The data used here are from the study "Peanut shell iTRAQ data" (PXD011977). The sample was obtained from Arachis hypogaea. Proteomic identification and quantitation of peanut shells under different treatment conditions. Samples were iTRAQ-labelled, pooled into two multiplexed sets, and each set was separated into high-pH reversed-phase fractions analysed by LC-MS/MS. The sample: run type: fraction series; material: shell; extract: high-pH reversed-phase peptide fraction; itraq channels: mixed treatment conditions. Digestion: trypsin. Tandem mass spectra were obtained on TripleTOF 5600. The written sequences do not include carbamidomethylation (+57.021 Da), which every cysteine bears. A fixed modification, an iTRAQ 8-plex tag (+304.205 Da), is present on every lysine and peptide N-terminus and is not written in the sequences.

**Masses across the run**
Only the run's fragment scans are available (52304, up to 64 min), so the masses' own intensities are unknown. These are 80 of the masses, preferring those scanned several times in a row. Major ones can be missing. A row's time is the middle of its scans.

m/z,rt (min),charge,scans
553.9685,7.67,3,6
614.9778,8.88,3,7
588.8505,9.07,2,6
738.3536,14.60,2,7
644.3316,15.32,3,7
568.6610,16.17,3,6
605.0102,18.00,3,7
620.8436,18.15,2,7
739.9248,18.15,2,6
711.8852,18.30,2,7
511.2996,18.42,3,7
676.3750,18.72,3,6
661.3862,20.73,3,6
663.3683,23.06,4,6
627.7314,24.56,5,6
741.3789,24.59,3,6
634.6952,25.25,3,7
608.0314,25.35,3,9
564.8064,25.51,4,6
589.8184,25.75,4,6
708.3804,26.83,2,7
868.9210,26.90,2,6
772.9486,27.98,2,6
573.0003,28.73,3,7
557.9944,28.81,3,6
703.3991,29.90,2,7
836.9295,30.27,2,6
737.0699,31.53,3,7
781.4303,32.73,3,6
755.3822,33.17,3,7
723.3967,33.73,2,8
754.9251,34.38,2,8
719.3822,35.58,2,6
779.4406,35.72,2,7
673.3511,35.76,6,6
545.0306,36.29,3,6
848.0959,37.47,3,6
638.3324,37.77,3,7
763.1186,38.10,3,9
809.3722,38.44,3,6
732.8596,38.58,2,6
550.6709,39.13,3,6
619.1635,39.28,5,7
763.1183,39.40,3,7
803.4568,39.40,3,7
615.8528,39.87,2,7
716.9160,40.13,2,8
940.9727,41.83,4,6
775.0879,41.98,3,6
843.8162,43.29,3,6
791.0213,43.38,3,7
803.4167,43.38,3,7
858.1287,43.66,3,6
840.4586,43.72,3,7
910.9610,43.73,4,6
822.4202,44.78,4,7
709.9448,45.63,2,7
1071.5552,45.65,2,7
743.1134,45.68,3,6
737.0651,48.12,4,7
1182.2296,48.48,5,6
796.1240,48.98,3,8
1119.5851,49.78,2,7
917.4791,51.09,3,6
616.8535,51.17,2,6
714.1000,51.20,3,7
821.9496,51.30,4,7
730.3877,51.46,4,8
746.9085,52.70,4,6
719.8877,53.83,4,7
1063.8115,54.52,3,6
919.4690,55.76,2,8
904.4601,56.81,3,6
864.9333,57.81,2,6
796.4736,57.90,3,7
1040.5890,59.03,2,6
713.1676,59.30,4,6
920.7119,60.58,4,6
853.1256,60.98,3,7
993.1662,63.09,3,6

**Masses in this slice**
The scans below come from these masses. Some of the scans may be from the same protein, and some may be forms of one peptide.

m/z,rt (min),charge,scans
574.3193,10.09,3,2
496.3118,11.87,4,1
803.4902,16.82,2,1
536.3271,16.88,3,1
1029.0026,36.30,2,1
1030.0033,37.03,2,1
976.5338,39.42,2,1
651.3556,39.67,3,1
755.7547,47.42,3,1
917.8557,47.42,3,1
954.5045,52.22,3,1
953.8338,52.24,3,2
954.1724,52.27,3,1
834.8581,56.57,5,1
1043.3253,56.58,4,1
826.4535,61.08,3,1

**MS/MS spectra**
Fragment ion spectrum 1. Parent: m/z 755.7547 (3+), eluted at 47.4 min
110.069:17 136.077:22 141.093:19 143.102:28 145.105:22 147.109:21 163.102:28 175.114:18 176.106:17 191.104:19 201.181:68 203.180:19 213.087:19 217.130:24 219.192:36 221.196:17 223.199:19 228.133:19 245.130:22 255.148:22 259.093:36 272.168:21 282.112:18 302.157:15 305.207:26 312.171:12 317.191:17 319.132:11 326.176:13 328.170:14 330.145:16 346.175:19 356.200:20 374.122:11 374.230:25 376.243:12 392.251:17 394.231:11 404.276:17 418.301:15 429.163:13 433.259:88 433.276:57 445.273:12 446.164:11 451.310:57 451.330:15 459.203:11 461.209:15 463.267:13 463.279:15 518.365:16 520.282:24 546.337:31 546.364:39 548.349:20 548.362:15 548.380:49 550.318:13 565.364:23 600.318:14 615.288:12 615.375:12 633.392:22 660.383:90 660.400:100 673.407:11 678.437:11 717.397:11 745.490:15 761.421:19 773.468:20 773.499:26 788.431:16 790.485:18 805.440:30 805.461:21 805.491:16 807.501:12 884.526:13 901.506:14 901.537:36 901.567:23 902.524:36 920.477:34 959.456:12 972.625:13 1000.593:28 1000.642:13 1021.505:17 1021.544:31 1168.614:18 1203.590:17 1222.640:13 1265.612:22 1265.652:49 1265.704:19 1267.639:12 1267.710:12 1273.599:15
Peak labels: {"y2 +PR": 272.168, "y4 +FT": 520.282, "y5++ +L": 317.191, "y7 +AT": 805.461, "y8 +D": 920.477, "y9 +T": 1021.544, "y10 +F": 1168.614, "y11 +P": 1265.652, "b1 +Q": 433.276, "b2 +L": 546.364, "b3 +N": 660.400, "b4 +I": 773.468, "b5 +Q": 901.537, "b6 +V": 1000.593, "y2-NH3": 255.148, "y6-NH3": 717.397, "y7-NH3": 788.431, "y7-H2O++": 394.231, "b5-NH3": 884.526, "a2": 518.365, "a4": 745.490, "int PFT": 346.175}
First choice: QLNIQVPFTDATLFTPR (confidence 0.99)
Source protein: DNA-directed RNA polymerase subunit (Ahy_A08g040513, A0A445BZE3)

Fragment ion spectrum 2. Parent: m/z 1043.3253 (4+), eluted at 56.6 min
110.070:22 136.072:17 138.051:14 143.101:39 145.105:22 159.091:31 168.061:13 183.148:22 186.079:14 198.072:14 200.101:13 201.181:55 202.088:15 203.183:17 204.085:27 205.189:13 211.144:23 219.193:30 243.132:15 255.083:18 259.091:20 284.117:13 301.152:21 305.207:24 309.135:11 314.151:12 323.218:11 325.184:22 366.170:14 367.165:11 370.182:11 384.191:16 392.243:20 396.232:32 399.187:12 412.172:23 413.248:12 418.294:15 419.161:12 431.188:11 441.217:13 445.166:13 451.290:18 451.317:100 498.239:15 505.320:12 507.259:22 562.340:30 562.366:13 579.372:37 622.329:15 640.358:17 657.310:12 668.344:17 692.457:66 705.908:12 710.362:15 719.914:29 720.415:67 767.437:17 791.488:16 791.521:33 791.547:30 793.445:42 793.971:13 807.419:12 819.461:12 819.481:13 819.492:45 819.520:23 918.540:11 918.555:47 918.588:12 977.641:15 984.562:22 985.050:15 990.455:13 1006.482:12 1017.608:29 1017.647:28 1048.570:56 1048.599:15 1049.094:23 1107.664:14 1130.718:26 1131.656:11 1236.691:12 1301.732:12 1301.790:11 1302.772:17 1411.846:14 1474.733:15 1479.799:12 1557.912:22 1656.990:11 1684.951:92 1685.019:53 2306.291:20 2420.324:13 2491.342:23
Peak labels: {"y1 +K": 451.317, "y2 +Q": 579.372, "y3 +L": 692.457, "y4 +V": 791.521, "y9": 1479.799, "b1 +S": 392.243, "b2 +L": 505.320, "b4 +TN": 720.415, "b5 +V": 819.492, "b6 +V": 918.555, "b7 +V": 1017.608, "b8 +L": 1130.718, "b11 +GGG": 1301.790, "b12++ +H": 719.914, "b13++ +F": 793.445, "b14 +V": 1684.951, "b17++ +PAD": 984.562, "b18++ +Q": 1048.570, "b20 +PL": 2306.291, "b21 +N": 2420.324, "b22 +A": 2491.342, "y2-NH3": 562.340, "a5": 791.488, "int PL-CO": 183.148, "int AQ": 200.101, "int PL": 211.144, "int IE": 243.132, "int EE": 259.091, "int PLN": 325.184, "int EEW": 445.166, "H immonium": 110.070, "W immonium": 159.091}
First choice: SLTNVVVLGGGHFVPADQPLNAQAMIEEWVLQK as its M+1 isotope (confidence 0.90)
Source protein: Carboxypeptidase (Ahy_B04g070834, A0A444ZJ69)

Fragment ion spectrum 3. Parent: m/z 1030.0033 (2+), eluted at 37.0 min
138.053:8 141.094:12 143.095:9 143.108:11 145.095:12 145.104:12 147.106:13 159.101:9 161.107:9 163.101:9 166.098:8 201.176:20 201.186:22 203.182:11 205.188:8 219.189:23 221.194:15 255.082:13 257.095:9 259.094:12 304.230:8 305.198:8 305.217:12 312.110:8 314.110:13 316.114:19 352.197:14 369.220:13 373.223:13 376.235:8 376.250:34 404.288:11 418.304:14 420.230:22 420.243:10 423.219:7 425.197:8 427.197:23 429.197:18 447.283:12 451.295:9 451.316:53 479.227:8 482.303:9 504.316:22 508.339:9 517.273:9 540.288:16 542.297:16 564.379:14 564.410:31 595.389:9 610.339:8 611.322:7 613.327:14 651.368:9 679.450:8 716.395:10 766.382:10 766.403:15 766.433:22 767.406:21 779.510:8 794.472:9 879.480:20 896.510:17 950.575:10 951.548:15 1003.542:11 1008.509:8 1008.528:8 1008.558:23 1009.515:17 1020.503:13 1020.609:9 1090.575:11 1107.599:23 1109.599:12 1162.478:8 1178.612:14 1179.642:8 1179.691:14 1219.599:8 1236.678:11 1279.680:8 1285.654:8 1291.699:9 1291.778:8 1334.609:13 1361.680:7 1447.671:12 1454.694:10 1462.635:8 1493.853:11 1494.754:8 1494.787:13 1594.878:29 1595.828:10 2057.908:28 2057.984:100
Peak labels: {"y3 +PPR": 369.220, "y4 +L": 482.303, "y5 +I": 595.389, "y7 +WD": 896.510, "b1 +D": 420.243, "b10": 1462.635, "y3-NH3": 352.197, "y7-NH3": 879.480, "precursor-NH3++": 1020.503}
First choice: DSGSMYTDWDILPPR as its M+2 isotope (confidence 0.65)
Source protein: Calreticulin (Ahy_B03g068215, A0A445A8Z7), if the peptide is right

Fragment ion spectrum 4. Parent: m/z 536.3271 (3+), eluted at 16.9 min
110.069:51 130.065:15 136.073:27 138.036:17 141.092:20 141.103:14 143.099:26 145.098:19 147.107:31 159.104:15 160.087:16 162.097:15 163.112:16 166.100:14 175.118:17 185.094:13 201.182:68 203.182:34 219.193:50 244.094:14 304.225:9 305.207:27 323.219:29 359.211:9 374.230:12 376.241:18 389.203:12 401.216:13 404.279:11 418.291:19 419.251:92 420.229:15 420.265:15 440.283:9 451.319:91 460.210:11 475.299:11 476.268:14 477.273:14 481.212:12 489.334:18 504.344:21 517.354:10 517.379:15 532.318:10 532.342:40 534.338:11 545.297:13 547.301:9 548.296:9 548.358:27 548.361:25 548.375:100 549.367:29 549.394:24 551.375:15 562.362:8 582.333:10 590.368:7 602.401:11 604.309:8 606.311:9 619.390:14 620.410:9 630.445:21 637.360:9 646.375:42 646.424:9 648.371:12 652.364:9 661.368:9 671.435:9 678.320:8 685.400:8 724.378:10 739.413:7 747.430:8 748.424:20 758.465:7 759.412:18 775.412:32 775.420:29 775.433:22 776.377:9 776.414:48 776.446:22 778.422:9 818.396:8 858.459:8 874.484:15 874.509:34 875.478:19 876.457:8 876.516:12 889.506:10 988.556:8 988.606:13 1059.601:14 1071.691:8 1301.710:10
Peak labels: {"y1 +K": 451.319, "y2 +P": 548.375, "b1 +N": 419.251, "b2 +I": 532.342, "b3 +N": 646.375, "b4 +E": 775.420, "b5 +V": 874.484, "a2": 504.344, "a4": 747.430}
First choice: NINEVLAPK as its M+1 isotope (confidence 0.90); alternatively NIN(deam)EVLAPK (confidence 0.05)
The extra dalton could be deamidation or an isotope peak.
Source protein: phosphopyruvate hydratase (Ahy_B10g105156, A0A444X7E6)

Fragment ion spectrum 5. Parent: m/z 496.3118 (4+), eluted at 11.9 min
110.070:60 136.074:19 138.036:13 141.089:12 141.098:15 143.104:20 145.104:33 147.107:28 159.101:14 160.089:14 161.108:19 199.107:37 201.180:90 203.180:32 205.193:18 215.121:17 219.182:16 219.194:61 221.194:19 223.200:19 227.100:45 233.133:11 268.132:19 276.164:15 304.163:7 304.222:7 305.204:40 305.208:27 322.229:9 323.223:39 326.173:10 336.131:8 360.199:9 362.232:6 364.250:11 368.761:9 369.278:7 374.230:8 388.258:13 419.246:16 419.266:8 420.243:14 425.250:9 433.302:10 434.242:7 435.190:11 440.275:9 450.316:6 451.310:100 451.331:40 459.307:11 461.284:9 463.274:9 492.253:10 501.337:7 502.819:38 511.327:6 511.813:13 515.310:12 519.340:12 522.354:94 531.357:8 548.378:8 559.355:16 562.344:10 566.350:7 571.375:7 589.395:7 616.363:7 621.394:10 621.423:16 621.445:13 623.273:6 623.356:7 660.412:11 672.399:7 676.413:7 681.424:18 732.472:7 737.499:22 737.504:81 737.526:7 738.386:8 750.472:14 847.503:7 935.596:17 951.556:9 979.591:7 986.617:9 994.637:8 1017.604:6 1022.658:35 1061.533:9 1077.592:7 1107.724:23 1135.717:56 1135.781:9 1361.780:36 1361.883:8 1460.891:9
Peak labels: {"y1 +K": 451.310, "y2 +A": 522.354, "y3 +V": 621.423, "y4 +E": 750.472, "y5 +P": 847.503, "b1 +K": 737.504, "b3 +PT": 935.596, "b4 +S": 1022.658, "b5 +L": 1135.717, "b7++ +PE": 681.424, "b8 +V": 1460.891, "y7-H2O++": 515.310, "b3-H2O++": 459.307, "b4-H2O++": 502.819, "b5-H2O++": 559.355, "b7-H2O++": 672.399, "a5": 1107.724}
First choice: KPTSLPEVAK (confidence 0.99)
Source protein: DUF4057 domain-containing protein (Ahy_A07g033531, A0A445C9H3)

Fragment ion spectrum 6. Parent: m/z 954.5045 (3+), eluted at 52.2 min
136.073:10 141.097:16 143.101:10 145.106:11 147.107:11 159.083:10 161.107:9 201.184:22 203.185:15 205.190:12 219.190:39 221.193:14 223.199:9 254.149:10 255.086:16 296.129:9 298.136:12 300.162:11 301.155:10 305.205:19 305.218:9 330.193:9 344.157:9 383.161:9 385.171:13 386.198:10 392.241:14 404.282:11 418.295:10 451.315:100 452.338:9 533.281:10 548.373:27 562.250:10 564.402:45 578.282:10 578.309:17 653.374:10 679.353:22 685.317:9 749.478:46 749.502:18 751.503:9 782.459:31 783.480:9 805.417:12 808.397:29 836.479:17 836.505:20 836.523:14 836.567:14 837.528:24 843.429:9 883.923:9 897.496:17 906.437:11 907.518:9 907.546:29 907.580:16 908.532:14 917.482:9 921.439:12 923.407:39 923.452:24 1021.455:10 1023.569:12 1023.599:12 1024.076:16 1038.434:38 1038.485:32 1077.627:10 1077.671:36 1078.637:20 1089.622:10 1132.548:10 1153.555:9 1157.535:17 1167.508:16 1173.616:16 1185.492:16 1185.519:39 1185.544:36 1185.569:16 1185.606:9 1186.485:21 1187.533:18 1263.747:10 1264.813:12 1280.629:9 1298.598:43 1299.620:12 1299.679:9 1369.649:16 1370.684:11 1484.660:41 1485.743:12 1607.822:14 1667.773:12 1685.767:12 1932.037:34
Peak labels: {"y1 +K": 451.315, "y2 +I": 564.402, "y4 +GQ": 749.478, "y5 +S": 836.523, "y6 +A": 907.546, "y8 +GL": 1077.671, "y10 +SV": 1263.747, "b1 +S": 392.241, "b3 +GE": 578.309, "b4 +T": 679.353, "b5 +E": 808.397, "b6 +D": 923.407, "b7 +N(deam)": 1038.434, "b8 +F": 1185.519, "b9 +I": 1298.598, "b10 +A": 1369.649, "b11 +D": 1484.660, "b8-H2O": 1167.508, "b13-NH3": 1667.773, "int ASGQ": 344.157, "y5 13C": 837.528}
First choice: SGETEDN(deam)FIADLSVGLASGQIK as its M+1 isotope (confidence 0.90)
Source protein: phosphopyruvate hydratase (Ahy_B10g105156, A0A444X7E6)

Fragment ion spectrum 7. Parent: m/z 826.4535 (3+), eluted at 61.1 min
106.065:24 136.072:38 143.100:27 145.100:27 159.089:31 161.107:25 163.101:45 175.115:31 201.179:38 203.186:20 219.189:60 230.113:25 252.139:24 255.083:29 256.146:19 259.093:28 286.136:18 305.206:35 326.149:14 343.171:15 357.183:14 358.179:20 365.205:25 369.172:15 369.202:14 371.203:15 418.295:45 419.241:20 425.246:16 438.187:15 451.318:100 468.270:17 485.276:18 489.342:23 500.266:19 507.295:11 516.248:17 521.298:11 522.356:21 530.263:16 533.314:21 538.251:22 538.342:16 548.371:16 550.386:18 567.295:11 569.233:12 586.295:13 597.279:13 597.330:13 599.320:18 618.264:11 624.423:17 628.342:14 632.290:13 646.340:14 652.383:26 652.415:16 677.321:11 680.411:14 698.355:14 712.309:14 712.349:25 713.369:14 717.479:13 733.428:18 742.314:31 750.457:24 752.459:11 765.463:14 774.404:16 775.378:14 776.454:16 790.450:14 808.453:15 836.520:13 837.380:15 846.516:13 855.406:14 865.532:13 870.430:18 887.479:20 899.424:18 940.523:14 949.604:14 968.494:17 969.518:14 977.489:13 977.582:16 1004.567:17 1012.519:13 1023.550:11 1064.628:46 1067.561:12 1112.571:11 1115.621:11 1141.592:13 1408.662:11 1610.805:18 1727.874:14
Peak labels: {"y1 +K": 451.318, "y2 +V": 550.386, "y4 +AE": 750.457, "y6 +NL": 977.582, "b1 +Y": 468.270, "b2 +E": 597.330, "b3 +D": 712.349, "b6 +WIT": 1112.571, "b11": 1727.874, "y4-NH3": 733.428, "y5-NH3": 846.516, "W immonium": 159.089}
First choice: YEDWITQFLNLAEVK (confidence 0.99)
Source protein: Carboxypeptidase (Ahy_B04g070834, A0A444ZJ69)

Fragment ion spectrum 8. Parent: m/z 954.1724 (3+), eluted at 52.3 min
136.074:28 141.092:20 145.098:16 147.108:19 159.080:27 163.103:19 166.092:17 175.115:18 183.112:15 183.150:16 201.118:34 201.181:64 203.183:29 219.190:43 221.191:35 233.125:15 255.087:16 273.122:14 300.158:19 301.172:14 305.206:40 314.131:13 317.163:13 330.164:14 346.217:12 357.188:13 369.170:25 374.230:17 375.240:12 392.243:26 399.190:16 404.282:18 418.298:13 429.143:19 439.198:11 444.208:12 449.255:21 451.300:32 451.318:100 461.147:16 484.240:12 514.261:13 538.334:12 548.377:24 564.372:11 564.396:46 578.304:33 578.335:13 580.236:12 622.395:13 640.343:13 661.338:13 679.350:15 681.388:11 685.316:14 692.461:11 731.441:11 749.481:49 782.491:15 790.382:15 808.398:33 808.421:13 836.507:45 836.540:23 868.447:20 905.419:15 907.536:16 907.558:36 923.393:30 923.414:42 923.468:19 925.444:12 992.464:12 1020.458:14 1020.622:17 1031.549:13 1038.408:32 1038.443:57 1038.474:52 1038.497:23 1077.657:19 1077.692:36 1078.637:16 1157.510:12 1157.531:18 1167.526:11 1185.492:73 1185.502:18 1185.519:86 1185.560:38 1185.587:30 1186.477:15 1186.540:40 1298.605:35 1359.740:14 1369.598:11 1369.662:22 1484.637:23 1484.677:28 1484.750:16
Peak labels: {"y1 +K": 451.318, "y2 +I": 564.396, "y3 +Q": 692.461, "y4 +G": 749.481, "y4++": 375.240, "y5 +S": 836.507, "y6 +A": 907.558, "y7 +L": 1020.622, "y8 +G": 1077.657, "b1 +S": 392.243, "b3 +GE": 578.304, "b4 +T": 679.350, "b5 +E": 808.398, "b6 +D": 923.414, "b7 +N(deam)": 1038.443, "b8 +F": 1185.519, "b9 +I": 1298.605, "b10 +A": 1369.662, "b11 +D": 1484.677, "b4-H2O": 661.338, "b5-H2O": 790.382, "b6-H2O": 905.419, "b7-H2O": 1020.458, "b8-H2O": 1167.526, "a8": 1157.531, "int TEDN(deam)": 461.147}
First choice: SGETEDN(deam)FIADLSVGLASGQIK (confidence 0.99)
Source protein: phosphopyruvate hydratase (Ahy_B10g105156, A0A444X7E6)

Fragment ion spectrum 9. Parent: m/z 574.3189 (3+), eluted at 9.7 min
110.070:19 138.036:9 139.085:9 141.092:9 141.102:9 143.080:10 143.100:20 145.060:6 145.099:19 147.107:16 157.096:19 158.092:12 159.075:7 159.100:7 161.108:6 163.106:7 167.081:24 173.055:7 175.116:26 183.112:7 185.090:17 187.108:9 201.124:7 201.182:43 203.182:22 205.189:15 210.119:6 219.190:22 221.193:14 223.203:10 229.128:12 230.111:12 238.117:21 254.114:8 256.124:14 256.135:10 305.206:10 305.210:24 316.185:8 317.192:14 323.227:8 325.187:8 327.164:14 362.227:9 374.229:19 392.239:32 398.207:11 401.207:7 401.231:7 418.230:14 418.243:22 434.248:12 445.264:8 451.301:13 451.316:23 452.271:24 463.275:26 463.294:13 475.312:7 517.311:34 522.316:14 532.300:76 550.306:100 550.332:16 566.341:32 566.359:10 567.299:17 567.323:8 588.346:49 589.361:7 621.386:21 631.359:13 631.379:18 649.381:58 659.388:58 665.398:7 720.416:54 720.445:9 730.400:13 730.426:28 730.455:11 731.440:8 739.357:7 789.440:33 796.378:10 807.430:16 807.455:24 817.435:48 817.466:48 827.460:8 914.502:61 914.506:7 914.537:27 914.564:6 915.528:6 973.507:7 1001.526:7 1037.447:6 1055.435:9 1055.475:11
Peak labels: {"y1 +R": 175.116, "y3 +AA": 317.192, "y3++": 159.100, "y4 +T": 418.243, "y5 +V": 517.311, "y6 +A": 588.346, "y7 +A": 659.388, "y8 +A": 730.426, "y9 +S": 817.466, "y10 +P": 914.506, "y11 +S": 1001.526, "b1 +S": 392.239, "b2 +A": 463.275, "b3 +S": 550.306, "b4 +V": 649.381, "b5 +A": 720.416, "b6 +S": 807.455, "y1-NH3": 158.092, "y2-NH3": 229.128, "y4-NH3": 401.207, "b2-H2O": 445.264, "b3-H2O": 532.300, "b4-H2O": 631.379, "b6-H2O": 789.440, "b8-H2O": 973.507, "a3": 522.316, "a4": 621.386, "int AA": 143.080, "int AS": 159.075, "int VT-H2O": 183.112, "int SV": 187.108, "int VT": 201.124, "int SAA": 230.111, "int PSAA": 327.164, "tag ion": 305.210}
First choice: SASVASPSAAAVTAAR (confidence 0.99)
Source protein: phosphopyruvate hydratase (Ahy_B10g105156, A0A444X7E6)

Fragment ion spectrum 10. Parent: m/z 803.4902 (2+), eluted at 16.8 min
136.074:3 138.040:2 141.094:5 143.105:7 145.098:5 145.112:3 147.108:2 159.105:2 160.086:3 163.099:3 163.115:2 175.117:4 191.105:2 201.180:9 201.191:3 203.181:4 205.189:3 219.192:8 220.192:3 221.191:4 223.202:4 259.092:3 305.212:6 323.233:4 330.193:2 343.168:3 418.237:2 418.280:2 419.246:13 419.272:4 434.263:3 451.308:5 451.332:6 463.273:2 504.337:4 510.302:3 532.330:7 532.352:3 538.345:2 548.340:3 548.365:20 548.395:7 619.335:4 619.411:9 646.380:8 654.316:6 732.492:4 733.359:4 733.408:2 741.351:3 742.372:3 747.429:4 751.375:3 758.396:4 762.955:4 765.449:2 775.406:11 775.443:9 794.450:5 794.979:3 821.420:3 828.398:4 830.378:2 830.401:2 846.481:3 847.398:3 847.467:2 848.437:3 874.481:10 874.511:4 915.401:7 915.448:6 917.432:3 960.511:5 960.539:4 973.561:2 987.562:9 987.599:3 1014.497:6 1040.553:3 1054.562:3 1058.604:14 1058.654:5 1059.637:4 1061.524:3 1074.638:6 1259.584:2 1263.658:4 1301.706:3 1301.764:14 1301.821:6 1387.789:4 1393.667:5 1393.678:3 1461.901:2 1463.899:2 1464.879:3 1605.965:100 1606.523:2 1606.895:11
Peak labels: {"y1 +K": 451.308, "y2 +P": 548.365, "y3 +A": 619.411, "y4 +L": 732.492, "y7 +NEV": 1074.638, "b1 +N": 419.246, "b2 +I": 532.330, "b3 +N": 646.380, "b4 +E": 775.406, "b5 +V": 874.481, "b6 +L": 987.562, "b7 +A": 1058.604, "b4-NH3": 758.396, "a2": 504.337, "precursor-NH3++": 794.979, "precursor": 1605.965, "tag ion": 305.212}
First choice: NINEVLAPK (confidence 0.99)
Source protein: phosphopyruvate hydratase (Ahy_B10g105156, A0A444X7E6)

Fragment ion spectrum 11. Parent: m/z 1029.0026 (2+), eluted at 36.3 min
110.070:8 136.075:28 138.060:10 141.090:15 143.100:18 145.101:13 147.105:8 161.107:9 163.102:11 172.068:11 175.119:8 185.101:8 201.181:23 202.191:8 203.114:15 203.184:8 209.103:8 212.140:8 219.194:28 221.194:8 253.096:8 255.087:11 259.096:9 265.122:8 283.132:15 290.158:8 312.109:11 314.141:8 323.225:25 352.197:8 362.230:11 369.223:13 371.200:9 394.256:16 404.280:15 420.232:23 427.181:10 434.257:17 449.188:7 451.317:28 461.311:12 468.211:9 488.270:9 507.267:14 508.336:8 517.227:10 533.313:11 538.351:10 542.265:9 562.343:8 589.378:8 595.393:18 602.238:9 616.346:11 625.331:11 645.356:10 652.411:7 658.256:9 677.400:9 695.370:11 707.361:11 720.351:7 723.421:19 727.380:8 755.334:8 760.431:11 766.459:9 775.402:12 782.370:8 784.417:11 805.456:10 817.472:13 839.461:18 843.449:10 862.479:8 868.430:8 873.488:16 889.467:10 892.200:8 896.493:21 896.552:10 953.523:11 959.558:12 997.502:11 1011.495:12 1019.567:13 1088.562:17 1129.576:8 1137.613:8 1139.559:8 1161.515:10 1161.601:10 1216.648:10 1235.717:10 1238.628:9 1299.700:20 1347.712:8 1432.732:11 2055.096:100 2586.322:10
Peak labels: {"y1 +R": 175.119, "y3 +PP": 369.223, "y5 +IL": 595.393, "y7 +WD": 896.493, "b1 +D": 420.232, "b2 +S": 507.267, "b5 +GSM": 782.370, "b8 +YTD": 1161.515, "y3-NH3": 352.197, "Y immonium": 136.075}
First choice: DSGSMYTDWDILPPR (confidence 0.90)
Source protein: Calreticulin (Ahy_B03g068215, A0A445A8Z7)

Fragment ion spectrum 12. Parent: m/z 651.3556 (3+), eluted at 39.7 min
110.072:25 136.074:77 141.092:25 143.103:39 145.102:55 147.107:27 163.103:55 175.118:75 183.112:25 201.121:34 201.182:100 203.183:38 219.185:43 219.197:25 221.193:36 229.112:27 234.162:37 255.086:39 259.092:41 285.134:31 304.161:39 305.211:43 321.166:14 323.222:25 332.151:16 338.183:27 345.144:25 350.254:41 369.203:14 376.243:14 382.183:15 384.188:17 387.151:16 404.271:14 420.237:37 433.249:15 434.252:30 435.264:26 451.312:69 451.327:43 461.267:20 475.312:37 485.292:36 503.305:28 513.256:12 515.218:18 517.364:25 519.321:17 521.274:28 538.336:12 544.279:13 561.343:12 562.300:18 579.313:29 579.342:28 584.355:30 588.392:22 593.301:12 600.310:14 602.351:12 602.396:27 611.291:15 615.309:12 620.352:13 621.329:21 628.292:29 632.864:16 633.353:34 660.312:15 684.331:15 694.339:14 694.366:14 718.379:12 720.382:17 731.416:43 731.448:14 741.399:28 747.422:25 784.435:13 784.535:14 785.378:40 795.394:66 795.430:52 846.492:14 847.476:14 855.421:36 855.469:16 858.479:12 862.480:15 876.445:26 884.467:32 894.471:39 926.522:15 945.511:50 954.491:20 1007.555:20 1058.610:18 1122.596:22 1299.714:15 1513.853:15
Peak labels: {"y1 +R": 175.118, "y2 +Y": 338.183, "y4 +QL": 579.313, "y5 +D": 694.339, "y6 +T": 795.394, "y7 +V": 894.471, "y8 +L": 1007.555, "y9 +D": 1122.596, "b2 +PT": 503.305, "b4 +VE": 731.416, "b6 +VD": 945.511, "b7 +L": 1058.610, "y4-NH3": 562.300, "y7-H2O": 876.445, "b2-H2O": 485.292, "a2": 475.312, "Y immonium": 136.074, "tag ion": 305.211}
First choice: PTVEVDLVTDQLYR (confidence 0.99)
Source protein: phosphopyruvate hydratase (Ahy_B10g105156, A0A444X7E6)

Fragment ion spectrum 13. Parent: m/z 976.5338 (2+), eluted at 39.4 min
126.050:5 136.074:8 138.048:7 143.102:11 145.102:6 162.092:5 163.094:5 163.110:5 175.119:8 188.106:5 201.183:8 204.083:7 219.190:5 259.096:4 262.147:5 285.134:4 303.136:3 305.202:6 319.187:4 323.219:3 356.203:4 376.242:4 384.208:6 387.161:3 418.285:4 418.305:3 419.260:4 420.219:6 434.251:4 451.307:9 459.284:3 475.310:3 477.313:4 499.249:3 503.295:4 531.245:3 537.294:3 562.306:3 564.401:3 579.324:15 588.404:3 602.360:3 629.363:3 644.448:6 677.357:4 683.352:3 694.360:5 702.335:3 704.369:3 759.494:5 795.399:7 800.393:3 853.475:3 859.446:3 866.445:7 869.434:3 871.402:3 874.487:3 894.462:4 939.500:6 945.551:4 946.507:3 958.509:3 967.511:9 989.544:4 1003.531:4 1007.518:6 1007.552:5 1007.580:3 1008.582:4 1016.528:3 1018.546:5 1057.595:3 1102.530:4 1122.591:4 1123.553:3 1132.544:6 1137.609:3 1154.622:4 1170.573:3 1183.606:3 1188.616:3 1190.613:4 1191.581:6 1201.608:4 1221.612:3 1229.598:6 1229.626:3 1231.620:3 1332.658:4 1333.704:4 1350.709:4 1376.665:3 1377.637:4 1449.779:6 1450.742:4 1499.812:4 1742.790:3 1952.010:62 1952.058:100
The same neutral mass as scan 12, in a different charge state and at about the same time. The peaks in common include scan 12's y1, y4, y6, y7, y8 and y9.
Peak labels: {"y1 +R": 175.119, "y4 +QLY": 579.324, "y5 +D": 694.360, "y6 +T": 795.399, "y7 +V": 894.462, "y8 +L": 1007.552, "y9 +D": 1122.591, "y11 +EV": 1350.709, "y12 +V": 1449.779, "y4-NH3": 562.306, "y8-H2O": 989.544, "y11-H2O": 1332.658, "a2": 475.310, "precursor": 1952.058, "Y immonium": 136.074}
First choice: PTVEVDLVTDQLYR (confidence 0.90)
Source protein: phosphopyruvate hydratase (Ahy_B10g105156, A0A444X7E6)

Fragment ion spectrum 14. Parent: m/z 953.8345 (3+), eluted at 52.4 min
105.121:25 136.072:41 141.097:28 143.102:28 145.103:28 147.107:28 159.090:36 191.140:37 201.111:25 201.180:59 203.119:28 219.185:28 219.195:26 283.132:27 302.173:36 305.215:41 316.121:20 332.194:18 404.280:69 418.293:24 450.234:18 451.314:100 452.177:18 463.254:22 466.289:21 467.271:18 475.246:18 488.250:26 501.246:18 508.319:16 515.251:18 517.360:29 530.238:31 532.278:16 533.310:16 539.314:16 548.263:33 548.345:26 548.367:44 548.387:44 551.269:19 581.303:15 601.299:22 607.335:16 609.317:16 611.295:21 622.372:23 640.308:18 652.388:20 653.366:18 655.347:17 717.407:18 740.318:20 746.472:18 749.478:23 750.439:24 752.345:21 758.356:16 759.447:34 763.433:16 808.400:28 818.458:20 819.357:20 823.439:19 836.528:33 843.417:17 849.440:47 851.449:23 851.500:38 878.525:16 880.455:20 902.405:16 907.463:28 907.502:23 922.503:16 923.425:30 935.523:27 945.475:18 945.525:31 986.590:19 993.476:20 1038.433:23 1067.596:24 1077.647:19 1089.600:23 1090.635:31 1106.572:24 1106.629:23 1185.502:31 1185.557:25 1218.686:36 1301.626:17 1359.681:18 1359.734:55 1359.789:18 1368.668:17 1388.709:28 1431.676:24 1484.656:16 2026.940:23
Compared with scan 8, this peptide measures about 1.01 Da lighter. Recurring here: scan 8's b5, b6, y1, y4 and y8. Shifted by that mass: scan 8's b10 to 1368.668.
Peak labels: {"y1 +K": 451.314, "y4 +GQI": 749.478, "y5 +S": 836.528, "y8 +GLA": 1077.647, "b5": 808.400, "b6 +D": 923.425, "b10": 1368.668, "y11-NH3": 1359.789}
First choice: SGETEDNFIADLSVGLASGQIK (confidence 0.90)
Source protein: phosphopyruvate hydratase (Ahy_B10g105156, A0A444X7E6)

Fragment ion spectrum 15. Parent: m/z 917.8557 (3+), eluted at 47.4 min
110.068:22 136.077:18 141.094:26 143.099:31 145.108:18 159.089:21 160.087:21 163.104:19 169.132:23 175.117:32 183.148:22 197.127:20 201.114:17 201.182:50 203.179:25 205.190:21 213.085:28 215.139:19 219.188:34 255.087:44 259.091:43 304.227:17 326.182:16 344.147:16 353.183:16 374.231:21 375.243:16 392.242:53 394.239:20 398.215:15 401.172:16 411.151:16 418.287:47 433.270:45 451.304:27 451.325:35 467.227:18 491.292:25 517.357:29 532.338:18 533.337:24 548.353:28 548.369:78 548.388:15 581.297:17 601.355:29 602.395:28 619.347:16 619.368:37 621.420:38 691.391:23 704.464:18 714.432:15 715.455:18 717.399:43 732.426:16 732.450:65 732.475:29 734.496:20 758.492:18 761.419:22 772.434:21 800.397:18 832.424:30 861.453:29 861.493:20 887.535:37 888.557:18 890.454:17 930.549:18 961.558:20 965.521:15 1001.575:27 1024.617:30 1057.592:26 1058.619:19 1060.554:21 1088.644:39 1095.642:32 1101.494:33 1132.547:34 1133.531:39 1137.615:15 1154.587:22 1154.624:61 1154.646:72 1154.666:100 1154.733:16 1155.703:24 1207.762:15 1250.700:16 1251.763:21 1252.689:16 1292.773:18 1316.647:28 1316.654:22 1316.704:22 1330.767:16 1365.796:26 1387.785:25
Peak labels: {"y1 +R": 175.117, "y11": 1057.592, "y12 +P": 1154.646, "b1 +Q": 433.270, "b2 +V": 532.338, "b3 +S": 619.368, "b4 +L": 732.450, "b6 +PT": 930.549, "b7 +A": 1001.575, "b11": 1387.785, "y12-NH3": 1137.615, "y13-NH3": 1250.700, "b3-H2O": 601.355, "b4-H2O": 714.432}
First choice: QVSLPTATLDGPIPPVGALSSALSR (confidence 0.99)
Source protein: 1-deoxy-D-xylulose-5-phosphate synthase (Ahy_A01g000908, A0A445ELP1)

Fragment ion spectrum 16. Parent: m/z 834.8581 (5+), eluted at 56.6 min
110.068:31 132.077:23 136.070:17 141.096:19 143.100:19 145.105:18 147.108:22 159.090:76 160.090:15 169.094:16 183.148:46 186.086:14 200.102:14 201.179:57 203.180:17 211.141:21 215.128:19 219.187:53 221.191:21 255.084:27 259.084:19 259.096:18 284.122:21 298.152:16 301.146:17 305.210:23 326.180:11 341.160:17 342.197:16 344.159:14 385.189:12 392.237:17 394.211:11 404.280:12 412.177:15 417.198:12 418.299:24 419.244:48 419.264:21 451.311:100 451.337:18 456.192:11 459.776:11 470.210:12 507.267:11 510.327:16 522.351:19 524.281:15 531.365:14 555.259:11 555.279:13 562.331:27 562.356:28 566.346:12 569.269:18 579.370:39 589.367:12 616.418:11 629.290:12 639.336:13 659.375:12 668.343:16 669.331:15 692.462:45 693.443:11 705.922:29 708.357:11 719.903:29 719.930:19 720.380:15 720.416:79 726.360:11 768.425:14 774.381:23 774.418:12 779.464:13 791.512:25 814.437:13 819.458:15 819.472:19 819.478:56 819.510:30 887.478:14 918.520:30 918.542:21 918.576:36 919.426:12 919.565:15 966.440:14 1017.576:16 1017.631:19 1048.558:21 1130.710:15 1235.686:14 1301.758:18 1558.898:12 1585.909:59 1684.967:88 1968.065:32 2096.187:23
Peak labels: {"y1 +K": 451.311, "y2 +Q": 579.370, "y3 +L": 692.462, "y4 +V": 791.512, "y7 +EEW": 1235.686, "b1 +S": 392.237, "b4 +LTN": 720.416, "b5 +V": 819.478, "b6 +V": 918.542, "b7 +V": 1017.631, "b8 +L": 1130.710, "b11 +GGG": 1301.758, "b12++ +H": 719.930, "b13 +F": 1585.909, "b14 +V": 1684.967, "b17 +PAD": 1968.065, "b18++ +Q": 1048.558, "y2-NH3": 562.356, "b16-NH3++": 918.520, "int PAD": 284.122, "int PADQ": 412.177, "int PLNAQ": 524.281, "H immonium": 110.068, "W immonium": 159.090, "tag ion": 305.210}
First choice: SLTNVVVLGGGHFVPADQPLNAQAMIEEWVLQK as its M+1 isotope (confidence 0.80); alternatively SLTNVVVLGGGHFVPADQPLN(deam)AQAMIEEWVLQK (confidence 0.10)
The extra dalton could be deamidation or an isotope peak.
Source protein: Carboxypeptidase (Ahy_B04g070834, A0A444ZJ69)

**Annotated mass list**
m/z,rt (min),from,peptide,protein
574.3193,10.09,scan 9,SASVASPSAAAVTAAR,phosphopyruvate hydratase (A0A444X7E6)
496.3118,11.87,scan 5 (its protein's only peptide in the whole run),KPTSLPEVAK,DUF4057 domain-containing protein (A0A445C9H3) (rests on one peptide)
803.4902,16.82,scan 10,NINEVLAPK,phosphopyruvate hydratase (A0A444X7E6)
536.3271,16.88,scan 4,NINEVLAPK as its M+1 isotope,phosphopyruvate hydratase (A0A444X7E6)
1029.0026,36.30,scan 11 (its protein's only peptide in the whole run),DSGSMYTDWDILPPR,Calreticulin (A0A445A8Z7) (rests on one peptide)
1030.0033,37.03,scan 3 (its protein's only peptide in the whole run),DSGSMYTDWDILPPR as its M+2 isotope (uncertain),"Calreticulin (A0A445A8Z7), if the peptide is right (rests on one peptide)"
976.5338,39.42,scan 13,PTVEVDLVTDQLYR,phosphopyruvate hydratase (A0A444X7E6)
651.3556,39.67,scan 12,PTVEVDLVTDQLYR,phosphopyruvate hydratase (A0A444X7E6)
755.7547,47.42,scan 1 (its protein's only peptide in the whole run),QLNIQVPFTDATLFTPR,DNA-directed RNA polymerase subunit (A0A445BZE3) (rests on one peptide)
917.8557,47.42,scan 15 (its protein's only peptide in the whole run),QVSLPTATLDGPIPPVGALSSALSR,1-deoxy-D-xylulose-5-phosphate synthase (A0A445ELP1) (rests on one peptide)
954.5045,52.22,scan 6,SGETEDN(deam)FIADLSVGLASGQIK as its M+1 isotope,phosphopyruvate hydratase (A0A444X7E6)
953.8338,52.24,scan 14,SGETEDNFIADLSVGLASGQIK,phosphopyruvate hydratase (A0A444X7E6)
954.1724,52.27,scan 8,SGETEDN(deam)FIADLSVGLASGQIK,phosphopyruvate hydratase (A0A444X7E6)
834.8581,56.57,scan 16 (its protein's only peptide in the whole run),SLTNVVVLGGGHFVPADQPLNAQAMIEEWVLQK as its M+1 isotope (uncertain),Carboxypeptidase (A0A444ZJ69) (rests on one peptide)
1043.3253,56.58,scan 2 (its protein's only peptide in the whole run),SLTNVVVLGGGHFVPADQPLNAQAMIEEWVLQK as its M+1 isotope,Carboxypeptidase (A0A444ZJ69) (rests on one peptide)
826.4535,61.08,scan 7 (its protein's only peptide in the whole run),YEDWITQFLNLAEVK,Carboxypeptidase (A0A444ZJ69) (rests on one peptide)

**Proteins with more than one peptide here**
- Scans 2, 7 and 16: 2 peptides of Carboxypeptidase (Ahy_B04g070834, A0A444ZJ69). These scans cover residues 293-307 and 406-438 of its 450 residues.
- Scans 4, 6, 8, 9, 10, 12, 13 and 14: 4 peptides of phosphopyruvate hydratase (Ahy_B10g105156, A0A444X7E6). These scans cover residues 45-60, 79-92, 128-136 and 433-454 of its 490 residues.